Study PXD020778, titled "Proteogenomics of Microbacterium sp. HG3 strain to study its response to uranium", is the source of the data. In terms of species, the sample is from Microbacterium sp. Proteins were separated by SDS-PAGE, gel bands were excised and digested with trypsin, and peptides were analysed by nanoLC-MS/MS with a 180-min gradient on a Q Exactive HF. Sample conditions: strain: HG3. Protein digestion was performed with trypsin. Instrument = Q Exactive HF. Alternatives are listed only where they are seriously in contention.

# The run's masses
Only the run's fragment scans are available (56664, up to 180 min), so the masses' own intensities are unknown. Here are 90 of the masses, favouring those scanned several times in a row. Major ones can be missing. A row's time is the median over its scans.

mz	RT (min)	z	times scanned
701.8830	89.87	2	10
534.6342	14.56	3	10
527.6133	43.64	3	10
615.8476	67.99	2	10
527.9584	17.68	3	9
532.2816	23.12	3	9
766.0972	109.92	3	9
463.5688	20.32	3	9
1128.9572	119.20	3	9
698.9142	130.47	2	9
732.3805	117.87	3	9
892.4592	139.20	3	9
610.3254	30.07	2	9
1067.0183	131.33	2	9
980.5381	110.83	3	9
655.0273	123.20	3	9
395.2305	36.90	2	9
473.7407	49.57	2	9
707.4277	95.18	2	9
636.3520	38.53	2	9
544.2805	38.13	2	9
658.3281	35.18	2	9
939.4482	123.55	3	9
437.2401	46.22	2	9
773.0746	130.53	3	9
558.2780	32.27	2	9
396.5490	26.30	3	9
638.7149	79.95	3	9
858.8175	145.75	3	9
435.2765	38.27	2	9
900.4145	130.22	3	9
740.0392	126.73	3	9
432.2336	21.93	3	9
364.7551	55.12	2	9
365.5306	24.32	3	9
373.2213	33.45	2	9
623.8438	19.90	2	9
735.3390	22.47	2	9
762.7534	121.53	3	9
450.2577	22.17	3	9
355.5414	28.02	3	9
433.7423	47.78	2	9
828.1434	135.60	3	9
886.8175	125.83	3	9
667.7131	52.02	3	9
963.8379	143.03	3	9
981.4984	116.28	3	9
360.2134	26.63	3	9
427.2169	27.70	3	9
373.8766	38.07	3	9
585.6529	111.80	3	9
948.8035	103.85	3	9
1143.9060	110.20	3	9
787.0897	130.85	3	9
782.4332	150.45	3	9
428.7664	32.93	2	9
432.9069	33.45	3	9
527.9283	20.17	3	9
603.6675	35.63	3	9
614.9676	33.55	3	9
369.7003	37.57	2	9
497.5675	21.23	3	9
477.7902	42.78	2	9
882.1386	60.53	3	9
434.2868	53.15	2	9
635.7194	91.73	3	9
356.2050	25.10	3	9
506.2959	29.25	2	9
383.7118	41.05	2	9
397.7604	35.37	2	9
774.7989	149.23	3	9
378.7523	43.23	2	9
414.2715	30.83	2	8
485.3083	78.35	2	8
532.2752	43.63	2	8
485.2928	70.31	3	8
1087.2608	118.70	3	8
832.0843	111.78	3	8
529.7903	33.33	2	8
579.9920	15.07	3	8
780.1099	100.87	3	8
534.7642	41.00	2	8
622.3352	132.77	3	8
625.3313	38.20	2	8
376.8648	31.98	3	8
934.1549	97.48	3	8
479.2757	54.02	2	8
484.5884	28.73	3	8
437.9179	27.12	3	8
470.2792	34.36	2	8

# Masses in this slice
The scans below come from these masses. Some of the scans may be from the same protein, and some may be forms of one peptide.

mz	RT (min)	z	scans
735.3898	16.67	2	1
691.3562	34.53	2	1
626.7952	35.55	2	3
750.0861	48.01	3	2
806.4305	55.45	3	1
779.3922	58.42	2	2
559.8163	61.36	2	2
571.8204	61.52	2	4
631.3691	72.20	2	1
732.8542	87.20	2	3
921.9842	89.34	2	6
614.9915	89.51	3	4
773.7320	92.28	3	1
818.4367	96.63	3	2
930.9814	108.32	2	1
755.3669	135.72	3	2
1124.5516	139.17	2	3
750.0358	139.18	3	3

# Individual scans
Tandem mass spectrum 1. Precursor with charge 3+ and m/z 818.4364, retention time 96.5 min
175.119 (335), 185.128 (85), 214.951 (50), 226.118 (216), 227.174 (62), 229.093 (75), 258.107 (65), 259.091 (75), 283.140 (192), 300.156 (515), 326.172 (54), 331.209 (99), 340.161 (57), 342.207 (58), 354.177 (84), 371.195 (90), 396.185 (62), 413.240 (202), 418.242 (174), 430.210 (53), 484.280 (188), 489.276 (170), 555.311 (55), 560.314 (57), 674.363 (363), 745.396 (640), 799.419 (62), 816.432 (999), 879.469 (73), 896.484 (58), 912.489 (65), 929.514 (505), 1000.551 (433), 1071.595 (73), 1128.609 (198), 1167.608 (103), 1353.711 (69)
Ion assignments: y1 = 175.119, y3 = 331.209, y4 = 418.242, y5 = 489.276, y6 = 560.314, y7 = 674.363, y8 = 745.396, y9 = 816.432, y10 = 929.514, y11 = 1000.551, y12 = 1071.595, y13 = 1128.609, y15 = 1353.711, b3 = 300.156, b4 = 413.240, b5 = 484.280, b6 = 555.311, b10 = 896.484, y9-NH3 = 799.419, y10-NH3 = 912.489, b10-NH3 = 879.469, LA internal = 185.128, PQ internal = 226.118, LL internal = 227.174, NGG internal = 229.093, GPQ internal = 283.140, GPQG internal = 340.161, PQGA internal = 354.177, FGPQ internal = 430.210
Plausible peptides:
1) ADLLAANGGIFGPQGAAIAANAASGVR (confidence 0.99)

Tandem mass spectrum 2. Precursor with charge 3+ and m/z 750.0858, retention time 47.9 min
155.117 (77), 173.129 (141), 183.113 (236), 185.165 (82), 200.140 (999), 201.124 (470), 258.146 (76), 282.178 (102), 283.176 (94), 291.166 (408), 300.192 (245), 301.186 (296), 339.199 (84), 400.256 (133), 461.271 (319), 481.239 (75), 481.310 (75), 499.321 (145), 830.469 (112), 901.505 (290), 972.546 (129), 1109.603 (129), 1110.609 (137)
Ion assignments: y3 = 291.166, y5 = 461.271, y9 = 830.469, y10 = 901.505, y11 = 972.546, y12 = 1109.603, b2 = 200.140, b3 = 301.186, b4 = 400.256, b5 = 499.321, b2-NH3 = 183.113, b3-H2O = 283.176, b5-H2O = 481.310, TV-CO internal = 173.129, TV internal = 201.124, LGS internal = 258.146, TVV internal = 300.192, y12 isotope = 1110.609
Plausible peptides:
1) AKTVVIGGGVAGEHAAANALGLGSK (confidence 0.90)

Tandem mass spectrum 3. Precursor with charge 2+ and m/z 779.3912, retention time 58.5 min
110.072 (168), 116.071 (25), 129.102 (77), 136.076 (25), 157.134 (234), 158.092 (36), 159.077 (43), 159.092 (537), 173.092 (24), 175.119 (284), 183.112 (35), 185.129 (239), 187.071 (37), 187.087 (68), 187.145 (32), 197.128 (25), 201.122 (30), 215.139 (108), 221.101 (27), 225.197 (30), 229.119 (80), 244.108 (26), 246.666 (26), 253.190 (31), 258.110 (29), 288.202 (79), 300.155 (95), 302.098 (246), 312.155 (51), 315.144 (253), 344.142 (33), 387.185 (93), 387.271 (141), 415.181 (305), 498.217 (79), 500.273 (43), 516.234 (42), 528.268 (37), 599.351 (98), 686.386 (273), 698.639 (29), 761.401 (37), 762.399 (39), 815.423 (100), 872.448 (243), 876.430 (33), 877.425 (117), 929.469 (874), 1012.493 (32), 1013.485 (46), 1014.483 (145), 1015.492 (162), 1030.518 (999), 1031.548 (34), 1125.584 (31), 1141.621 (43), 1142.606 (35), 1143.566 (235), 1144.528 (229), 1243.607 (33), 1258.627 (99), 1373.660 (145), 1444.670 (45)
Ion assignments: y1 = 175.119, y2 = 288.202, y3 = 387.271, y5 = 599.351, y6 = 686.386, y7 = 815.423, y8 = 872.448, y9 = 929.469, y10 = 1030.518, y12 = 1258.627, y13 = 1373.660, b2 = 185.129, b3 = 300.155, b4 = 415.181, b5 = 528.268, y1-NH3 = 158.092, y10-NH3 = 1013.485, y11-H2O = 1125.584, a2 = 157.134, a4 = 387.185, a5 = 500.273, TG internal = 159.077, AD internal = 187.071, LT-CO internal = 187.145, LT-H2O internal = 197.128, DL-CO internal = 201.122, LT internal = 215.139, DL internal = 229.119, ADD internal = 302.098, PDV internal = 312.155
Plausible peptides:
1) IADDLTGGESPDVLR (confidence 0.99)

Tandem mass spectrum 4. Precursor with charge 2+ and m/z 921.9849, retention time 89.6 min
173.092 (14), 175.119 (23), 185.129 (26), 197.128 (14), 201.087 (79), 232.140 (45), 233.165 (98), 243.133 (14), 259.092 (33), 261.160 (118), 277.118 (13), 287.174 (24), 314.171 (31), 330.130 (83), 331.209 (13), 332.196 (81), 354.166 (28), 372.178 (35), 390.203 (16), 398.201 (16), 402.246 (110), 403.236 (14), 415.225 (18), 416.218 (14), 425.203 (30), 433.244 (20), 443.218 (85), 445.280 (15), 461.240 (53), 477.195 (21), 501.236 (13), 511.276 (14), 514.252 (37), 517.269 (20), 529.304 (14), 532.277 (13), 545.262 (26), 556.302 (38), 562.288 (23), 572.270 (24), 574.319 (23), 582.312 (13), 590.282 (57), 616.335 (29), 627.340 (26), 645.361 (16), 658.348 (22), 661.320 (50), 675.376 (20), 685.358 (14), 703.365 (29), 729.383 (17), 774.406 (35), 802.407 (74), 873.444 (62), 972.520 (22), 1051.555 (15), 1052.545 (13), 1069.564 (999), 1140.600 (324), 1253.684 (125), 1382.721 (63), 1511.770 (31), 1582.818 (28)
Ion assignments: y1 = 175.119, y2 = 232.140, y3 = 331.209, y4 = 402.246, y5 = 517.269, y6 = 616.335, y8 = 802.407, y9 = 873.444, y10 = 972.520, y11 = 1069.564, y12 = 1140.600, y13 = 1253.684, y13^2 = 627.340, y14 = 1382.721, y15 = 1511.770, y16 = 1582.818, b2 = 261.160, b3 = 332.196, b4 = 461.240, b5 = 590.282, b6 = 703.365, b7 = 774.406, y11-H2O = 1051.555, y11-NH3 = 1052.545, y12-NH3^2 = 562.288, b5-H2O = 572.270, b6-H2O = 685.358, a2 = 233.165, a4 = 433.244, AE-CO internal = 173.092, LA internal = 185.129, PV internal = 197.128, AE internal = 201.087, EL internal = 243.133, EE internal = 259.092, LAE internal = 314.171, AEE internal = 330.130, EEL-H2O internal = 354.166, EEL internal = 372.178
Plausible peptides:
1) FLAEELAPVAGEVDAVGR (confidence 0.99)

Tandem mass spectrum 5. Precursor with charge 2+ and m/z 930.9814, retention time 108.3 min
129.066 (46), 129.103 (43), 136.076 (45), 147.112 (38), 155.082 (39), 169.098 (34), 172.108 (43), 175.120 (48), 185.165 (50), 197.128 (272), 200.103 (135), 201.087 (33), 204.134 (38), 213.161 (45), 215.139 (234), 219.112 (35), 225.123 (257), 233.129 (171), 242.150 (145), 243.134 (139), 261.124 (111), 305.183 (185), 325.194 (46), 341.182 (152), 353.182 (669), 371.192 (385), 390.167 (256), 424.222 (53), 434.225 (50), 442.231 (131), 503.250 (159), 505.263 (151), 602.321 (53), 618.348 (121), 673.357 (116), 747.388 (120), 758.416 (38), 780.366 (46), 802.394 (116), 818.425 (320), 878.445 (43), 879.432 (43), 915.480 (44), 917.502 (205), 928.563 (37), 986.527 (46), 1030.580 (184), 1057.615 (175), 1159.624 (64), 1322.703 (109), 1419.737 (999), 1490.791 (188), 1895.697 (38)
Ion assignments: y1 = 147.112, y2 = 204.134, y3 = 305.183, y4 = 434.225, y5 = 505.263, y6 = 618.348, y7 = 747.388, y8 = 818.425, y9 = 917.502, y10 = 1030.580, y11 = 1159.624, y12 = 1322.703, y13 = 1419.737, y14 = 1490.791, b2 = 243.134, b3 = 371.192, b4 = 442.231, y1-H2O = 129.103, b2-H2O = 225.123, b3-H2O = 353.182, b4-H2O = 424.222, a2 = 215.139, AP internal = 169.098, QA-CO internal = 172.108, LV-CO internal = 185.165, QA internal = 200.103, AE internal = 201.087, LV internal = 213.161, PY-CO internal = 233.129, LQ internal = 242.150, PY internal = 261.124, PYE internal = 390.167, PYEL internal = 503.250, PYELV internal = 602.321, PYELVA internal = 673.357, imm Y = 136.076
Plausible peptides:
1) ELQAPYELVAEIAETGK (confidence 0.99)

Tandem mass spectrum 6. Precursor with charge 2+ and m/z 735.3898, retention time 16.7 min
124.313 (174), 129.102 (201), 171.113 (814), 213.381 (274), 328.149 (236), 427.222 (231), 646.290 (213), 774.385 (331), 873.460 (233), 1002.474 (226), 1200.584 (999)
Ion assignments: y5 = 646.290, y6 = 774.385, y7 = 873.460, b2 = 171.113, PTE internal = 328.149, VPTE internal = 427.222
Plausible peptides:
1) IGVPTEVKNNENR (confidence 0.90)

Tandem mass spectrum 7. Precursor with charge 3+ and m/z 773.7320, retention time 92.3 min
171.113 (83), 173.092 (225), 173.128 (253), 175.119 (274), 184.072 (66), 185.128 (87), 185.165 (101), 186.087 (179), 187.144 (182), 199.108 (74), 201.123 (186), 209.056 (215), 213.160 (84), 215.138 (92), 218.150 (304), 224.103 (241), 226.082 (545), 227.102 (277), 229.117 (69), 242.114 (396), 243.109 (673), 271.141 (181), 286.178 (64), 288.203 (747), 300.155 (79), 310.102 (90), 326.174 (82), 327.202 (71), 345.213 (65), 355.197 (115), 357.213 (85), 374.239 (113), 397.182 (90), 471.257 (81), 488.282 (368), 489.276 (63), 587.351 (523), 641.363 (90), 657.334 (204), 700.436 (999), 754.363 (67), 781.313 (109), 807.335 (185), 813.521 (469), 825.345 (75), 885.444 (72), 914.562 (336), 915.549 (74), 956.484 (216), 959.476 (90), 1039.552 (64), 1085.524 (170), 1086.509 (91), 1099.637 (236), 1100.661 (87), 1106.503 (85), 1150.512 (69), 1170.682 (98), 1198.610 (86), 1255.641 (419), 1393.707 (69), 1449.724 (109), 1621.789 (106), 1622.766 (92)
Ion assignments: y1 = 175.119, y5 = 657.334, y7 = 885.444, y8 = 956.484, y9 = 1085.524, y10 = 1198.610, y11 = 1255.641, y13 = 1449.724, y15 = 1621.789, b2 = 243.109, b2-NH3 = 226.082, b4-H2O = 397.182, TAL internal = 286.178, GLE internal = 300.155, TALA internal = 357.213
Plausible peptides:
1) NQTALAVTAGHGLEALDTYFAR (confidence 0.90)

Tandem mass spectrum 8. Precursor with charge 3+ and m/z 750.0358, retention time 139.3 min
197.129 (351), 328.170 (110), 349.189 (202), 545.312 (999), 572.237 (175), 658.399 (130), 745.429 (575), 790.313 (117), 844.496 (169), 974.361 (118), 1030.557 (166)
Ion assignments: y3 = 349.189, y5 = 545.312, y6 = 658.399, y7 = 745.429, y8 = 844.496, y10 = 1030.557, b7 = 790.313, b9-H2O = 974.361, PV internal = 197.129, PVM internal = 328.170, PDMID internal = 572.237
Plausible peptides:
1) MSDPDMIDSIIDAVSIPVMAK (confidence 0.90)

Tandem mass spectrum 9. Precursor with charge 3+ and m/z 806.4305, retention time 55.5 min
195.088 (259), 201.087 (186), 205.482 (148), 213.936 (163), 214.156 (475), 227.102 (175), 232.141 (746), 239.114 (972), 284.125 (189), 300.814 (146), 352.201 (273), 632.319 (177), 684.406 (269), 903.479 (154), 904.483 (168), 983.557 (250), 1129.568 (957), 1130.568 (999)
Ion assignments: y2 = 232.141, y5 = 632.319, y8 = 903.479, y10 = 1129.568, b2 = 239.114, b3 = 352.201, PE internal = 227.102, PEG internal = 284.125, y8 isotope = 904.483, y10 isotope = 1130.568
Plausible peptides:
1) THLVHDKLELTPEGTIWVDGR isolated at M+1 (confidence 0.90)

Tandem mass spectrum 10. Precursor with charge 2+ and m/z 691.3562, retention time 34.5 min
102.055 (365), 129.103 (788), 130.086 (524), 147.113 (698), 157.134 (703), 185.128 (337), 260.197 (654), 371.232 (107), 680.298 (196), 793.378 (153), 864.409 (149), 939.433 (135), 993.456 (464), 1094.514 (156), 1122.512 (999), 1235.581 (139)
Ion assignments: y1 = 147.113, y2 = 260.197, b6 = 680.298, b7 = 793.378, b8 = 864.409, b9 = 993.456, b10 = 1122.512, b11 = 1235.581, y1-H2O = 129.103, y1-NH3 = 130.086, y3-H2O = 371.232, IA-CO internal = 157.134, IA internal = 185.128, imm E = 102.055
Plausible peptides:
1) ASSRYDIAEELK (confidence 0.90)

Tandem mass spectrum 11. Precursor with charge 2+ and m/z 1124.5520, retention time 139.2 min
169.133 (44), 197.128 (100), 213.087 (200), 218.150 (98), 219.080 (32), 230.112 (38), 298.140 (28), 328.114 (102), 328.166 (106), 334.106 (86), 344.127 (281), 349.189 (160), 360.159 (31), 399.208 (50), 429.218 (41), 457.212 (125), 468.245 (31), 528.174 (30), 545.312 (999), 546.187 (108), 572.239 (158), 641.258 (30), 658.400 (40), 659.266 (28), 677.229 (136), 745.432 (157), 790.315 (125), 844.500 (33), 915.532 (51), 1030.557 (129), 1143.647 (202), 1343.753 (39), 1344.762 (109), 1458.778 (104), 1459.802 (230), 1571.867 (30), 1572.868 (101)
The same neutral mass as scan 8, in a different charge state and at about the same time. The peaks in common include that scan's b7, y3, y5, y6, y7, y8 and y10.
Ion assignments: y2 = 218.150, y3 = 349.189, y5 = 545.312, y6 = 658.400, y7 = 745.432, y8 = 844.500, y9 = 915.532, y10 = 1030.557, y11 = 1143.647, y13 = 1343.753, y14 = 1458.778, y15 = 1571.867, b2 = 219.080, b3 = 334.106, b5 = 546.187, b6 = 677.229, b7 = 790.315, b5-H2O = 528.174, PV-CO internal = 169.133, PV internal = 197.128, DP internal = 213.087, DPD internal = 328.114, PDM internal = 344.127, DMI internal = 360.159, PVMA internal = 399.208, PDMI internal = 457.212, PDMID internal = 572.239, PDMIDS internal = 659.266
Plausible peptides:
1) MSDPDMIDSIIDAVSIPVMAK (confidence 0.99)

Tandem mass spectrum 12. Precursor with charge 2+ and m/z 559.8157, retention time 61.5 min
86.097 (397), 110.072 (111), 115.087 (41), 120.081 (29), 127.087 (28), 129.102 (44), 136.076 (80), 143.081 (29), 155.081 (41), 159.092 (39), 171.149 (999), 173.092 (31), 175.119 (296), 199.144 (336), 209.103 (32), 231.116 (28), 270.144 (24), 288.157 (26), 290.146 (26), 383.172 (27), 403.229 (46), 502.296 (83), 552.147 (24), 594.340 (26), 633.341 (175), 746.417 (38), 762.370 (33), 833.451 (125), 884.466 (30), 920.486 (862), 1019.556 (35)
Ion assignments: y1 = 175.119, y2 = 290.146, y3 = 403.229, y4 = 502.296, y5 = 633.341, y6 = 746.417, y7 = 833.451, y8 = 920.486, y9 = 1019.556, b2 = 199.144, a2 = 171.149, MV internal = 231.116, SSL-H2O internal = 270.144, SSL internal = 288.157, imm L/I = 86.097
Plausible peptides:
1) VVSSLMVLDR (confidence 0.99)

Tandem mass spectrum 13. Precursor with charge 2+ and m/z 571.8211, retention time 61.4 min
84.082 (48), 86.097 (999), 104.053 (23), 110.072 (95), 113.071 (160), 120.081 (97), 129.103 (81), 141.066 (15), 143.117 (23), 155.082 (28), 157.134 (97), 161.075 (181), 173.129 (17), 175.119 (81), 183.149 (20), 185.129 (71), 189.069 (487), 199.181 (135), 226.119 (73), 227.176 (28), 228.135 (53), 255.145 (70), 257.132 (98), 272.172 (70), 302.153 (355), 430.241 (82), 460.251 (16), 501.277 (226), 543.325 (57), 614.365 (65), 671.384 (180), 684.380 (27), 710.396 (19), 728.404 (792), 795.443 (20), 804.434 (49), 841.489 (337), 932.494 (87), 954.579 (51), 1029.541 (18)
Ion assignments: y1 = 175.119, y2 = 272.172, y4 = 430.241, y5 = 501.277, y6 = 614.365, y7 = 671.384, y8 = 728.404, y9 = 841.489, y10 = 954.579, b2 = 189.069, b3 = 302.153, y2-NH3 = 255.145, y8-H2O = 710.396, a2 = 161.075, IA-CO internal = 157.134, IA internal = 185.129, LL-CO internal = 199.181, LL internal = 227.176, LGG internal = 228.135, imm L/I = 86.097, imm M = 104.053
Plausible peptides:
1) GMLLGGIAGTPR (confidence 0.99)
Probable co-eluting peptide: LPGAFNPLSAR [z=2] - y5 = 543.325, y7 = 804.434, y9 = 932.494, y10 = 1029.541

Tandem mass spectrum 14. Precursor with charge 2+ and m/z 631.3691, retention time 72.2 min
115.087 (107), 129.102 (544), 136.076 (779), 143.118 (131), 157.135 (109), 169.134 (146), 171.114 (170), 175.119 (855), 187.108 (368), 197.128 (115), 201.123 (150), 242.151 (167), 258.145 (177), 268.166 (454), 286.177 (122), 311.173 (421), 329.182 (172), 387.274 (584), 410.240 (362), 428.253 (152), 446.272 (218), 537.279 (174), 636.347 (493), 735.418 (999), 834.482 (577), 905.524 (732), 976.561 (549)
Ion assignments: y1 = 175.119, y4 = 537.279, y5 = 636.347, y6 = 735.418, y7 = 834.482, y8 = 905.524, y9 = 976.561, b2 = 187.108, b3 = 286.177, b5 = 428.253, b3-H2O = 268.166, b5-H2O = 410.240, VA-CO internal = 143.118, VA internal = 171.114, VT internal = 201.123, VAA internal = 242.151, SVA internal = 258.145, SVAA internal = 329.182
Plausible peptides:
1) VSVAAVVVTFNR (confidence 0.99)

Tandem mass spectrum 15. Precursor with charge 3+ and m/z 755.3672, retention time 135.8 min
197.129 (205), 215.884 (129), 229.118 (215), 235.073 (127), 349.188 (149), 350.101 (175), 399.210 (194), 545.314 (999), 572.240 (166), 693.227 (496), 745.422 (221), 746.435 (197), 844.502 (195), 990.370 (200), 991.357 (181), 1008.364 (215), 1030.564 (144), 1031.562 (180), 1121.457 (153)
Against scan 11, this peptide measures about 15.99 Da heavier. The peaks in common include scan 11's y3, y5, y7, y8 and y10. Shifted by that mass: that scan's b2 to 235.073, b3 to 350.101, b6 to 693.227.
Ion assignments: y3 = 349.188, y5 = 545.314, y7 = 745.422, y8 = 844.502, y10 = 1030.564, b2 = 235.073, b3 = 350.101, b6 = 693.227, b9 = 1008.364, b10 = 1121.457, b9-H2O = 990.370, PV internal = 197.129, ID internal = 229.118, PDMID internal = 572.240, y10 isotope = 1031.562
Plausible peptides:
1) M(+15.99)SDPDMIDSIIDAVSIPVMAK (confidence 0.95)

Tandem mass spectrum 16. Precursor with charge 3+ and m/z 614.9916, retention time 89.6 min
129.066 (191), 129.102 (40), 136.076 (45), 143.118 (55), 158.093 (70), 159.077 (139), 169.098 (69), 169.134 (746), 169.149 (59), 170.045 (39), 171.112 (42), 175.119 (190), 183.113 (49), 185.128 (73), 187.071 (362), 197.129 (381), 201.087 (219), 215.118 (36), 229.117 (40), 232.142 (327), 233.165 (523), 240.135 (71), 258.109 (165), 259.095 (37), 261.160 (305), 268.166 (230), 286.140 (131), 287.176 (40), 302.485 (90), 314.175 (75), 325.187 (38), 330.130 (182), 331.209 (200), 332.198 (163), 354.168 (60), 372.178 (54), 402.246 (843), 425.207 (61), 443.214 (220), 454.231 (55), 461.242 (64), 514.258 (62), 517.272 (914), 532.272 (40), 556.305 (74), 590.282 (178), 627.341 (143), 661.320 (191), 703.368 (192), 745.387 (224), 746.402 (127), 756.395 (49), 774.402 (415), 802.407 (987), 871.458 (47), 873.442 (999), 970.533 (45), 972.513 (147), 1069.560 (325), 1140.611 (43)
Same neutral mass as scan 4, at another charge and at about the same time. The peaks in common include that scan's y4, y5, y8, y9, y10, y11, y12 and y13^2.
Ion assignments: y1 = 175.119, y2 = 232.142, y3 = 331.209, y4 = 402.246, y5 = 517.272, y7 = 745.387, y8 = 802.407, y9 = 873.442, y10 = 972.513, y11 = 1069.560, y12 = 1140.611, y13^2 = 627.341, y15^2 = 756.395, b2 = 261.160, b3 = 332.198, b4 = 461.242, b5 = 590.282, b6 = 703.368, b7 = 774.402, b8 = 871.458, b9 = 970.533, y1-NH3 = 158.093, y2-NH3 = 215.118, a2 = 233.165, AG internal = 129.066, VA-CO internal = 143.118, GE-CO internal = 159.077, AP internal = 169.098, PV-CO internal = 169.134, VA internal = 171.112, LA internal = 185.128, GE internal = 187.071, PV internal = 197.129, AE internal = 201.087, EV internal = 229.117, AGE internal = 258.109, EE internal = 259.095, APV internal = 268.166, GEV internal = 286.140, PVAG internal = 325.187, AEE internal = 330.130, EEL-H2O internal = 354.168, EEL internal = 372.178, LAEE internal = 443.214, PVAGE internal = 454.231
Plausible peptides:
1) FLAEELAPVAGEVDAVGR (confidence 0.99)

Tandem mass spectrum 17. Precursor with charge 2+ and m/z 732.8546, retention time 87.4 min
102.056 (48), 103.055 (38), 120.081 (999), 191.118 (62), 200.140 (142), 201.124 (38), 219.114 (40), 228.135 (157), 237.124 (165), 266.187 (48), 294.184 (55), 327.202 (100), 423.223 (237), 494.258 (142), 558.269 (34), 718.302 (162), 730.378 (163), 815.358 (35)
Ion assignments: y2 = 294.184, y3 = 423.223, b6 = 815.358, a1 = 102.056, VQ-CO internal = 200.140, VQ internal = 228.135, imm F = 120.081
Plausible peptides:
1) EQLEEWVQEFK (confidence 0.90)

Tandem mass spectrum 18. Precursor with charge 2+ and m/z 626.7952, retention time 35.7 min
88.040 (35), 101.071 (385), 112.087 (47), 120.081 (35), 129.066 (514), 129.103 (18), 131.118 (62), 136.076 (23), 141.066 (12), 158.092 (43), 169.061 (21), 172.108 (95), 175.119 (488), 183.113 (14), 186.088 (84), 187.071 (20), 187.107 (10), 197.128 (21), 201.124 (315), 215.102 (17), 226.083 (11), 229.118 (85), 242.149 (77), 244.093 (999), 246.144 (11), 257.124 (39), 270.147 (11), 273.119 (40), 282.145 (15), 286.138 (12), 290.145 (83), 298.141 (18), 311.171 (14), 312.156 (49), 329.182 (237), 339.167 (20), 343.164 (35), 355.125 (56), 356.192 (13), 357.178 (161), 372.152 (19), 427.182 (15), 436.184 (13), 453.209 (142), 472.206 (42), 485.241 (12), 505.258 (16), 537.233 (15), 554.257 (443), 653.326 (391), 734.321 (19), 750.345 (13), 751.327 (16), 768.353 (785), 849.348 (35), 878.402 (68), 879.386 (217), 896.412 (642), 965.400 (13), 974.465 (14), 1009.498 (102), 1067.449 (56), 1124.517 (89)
Ion assignments: y1 = 175.119, y2 = 290.145, y3 = 453.209, y4 = 554.257, y5 = 653.326, y6 = 768.353, y7 = 896.412, y8 = 1009.498, y9 = 1124.517, b2 = 129.066, b3 = 244.093, b4 = 357.178, y1-NH3 = 158.092, y2-NH3 = 273.119, y3-NH3 = 436.184, y4-NH3 = 537.233, y6-H2O = 750.345, y6-NH3 = 751.327, y7-H2O = 878.402, y7-NH3 = 879.386, b3-H2O = 226.083, b4-H2O = 339.167, a2 = 101.071, a4 = 329.182, VT-H2O internal = 183.113, AD internal = 187.071, DV-CO internal = 187.107, VT internal = 201.124, DV internal = 215.102, DL internal = 229.118, LQ internal = 242.149, QDV internal = 343.164, DLQD internal = 472.206, imm D = 88.040, imm R-NH3 = 112.087, imm Y = 136.076
Plausible peptides:
1) GADLQDVTYDR (confidence 0.99)
Probable co-eluting peptide: GQAFDNDSGWR [z=2] - b2 = 186.088, b3 = 257.124, y6 = 734.321, y7 = 849.348, y9 = 1067.449

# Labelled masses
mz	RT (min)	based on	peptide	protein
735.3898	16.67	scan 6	IGVPTEVKNNENR	ald
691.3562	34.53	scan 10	ASSRYDIAEELK	ald
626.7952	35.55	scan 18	GADLQDVTYDR	-
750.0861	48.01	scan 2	AKTVVIGGGVAGEHAAANALGLGSK	ald
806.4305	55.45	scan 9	THLVHDKLELTPEGTIWVDGR isolated at M+1	trxB
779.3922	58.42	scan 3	IADDLTGGESPDVLR	-
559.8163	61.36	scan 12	VVSSLMVLDR	Peptidase S11 D-alanyl-D-alanine carboxypeptidase A N-terminal domain-containing protein (A0A4Y4BC15)
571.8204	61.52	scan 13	GMLLGGIAGTPR	ald
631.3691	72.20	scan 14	VSVAAVVVTFNR	-
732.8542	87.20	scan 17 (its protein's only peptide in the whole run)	EQLEEWVQEFK	Uncharacterized protein (A0A147F616) (rests on one peptide)
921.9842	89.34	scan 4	FLAEELAPVAGEVDAVGR	-
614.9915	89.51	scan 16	FLAEELAPVAGEVDAVGR	-
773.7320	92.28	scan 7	NQTALAVTAGHGLEALDTYFAR	-
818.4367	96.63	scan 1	ADLLAANGGIFGPQGAAIAANAASGVR	-
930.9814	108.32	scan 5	ELQAPYELVAEIAETGK	pdxS
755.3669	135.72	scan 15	M(+15.99)SDPDMIDSIIDAVSIPVMAK	pdxS
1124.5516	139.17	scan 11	MSDPDMIDSIIDAVSIPVMAK	pdxS
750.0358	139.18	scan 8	MSDPDMIDSIIDAVSIPVMAK	pdxS

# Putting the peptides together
- Scans 2, 6, 10 and 13: 4 peptides of Alanine dehydrogenase (ald, A0AAJ5V9D9, Microbacterium maritypicum). These scans cover residues 3-15, 157-193 and 219-230 of its 364 residues.
- Scans 5, 8, 11 and 15: 2 peptides of Pyridoxal 5'-phosphate synthase subunit PdxS (pdxS, A0AAD3X558, Microbacterium maritypicum). These scans cover residues 64-84 and 191-207 of its 297 residues.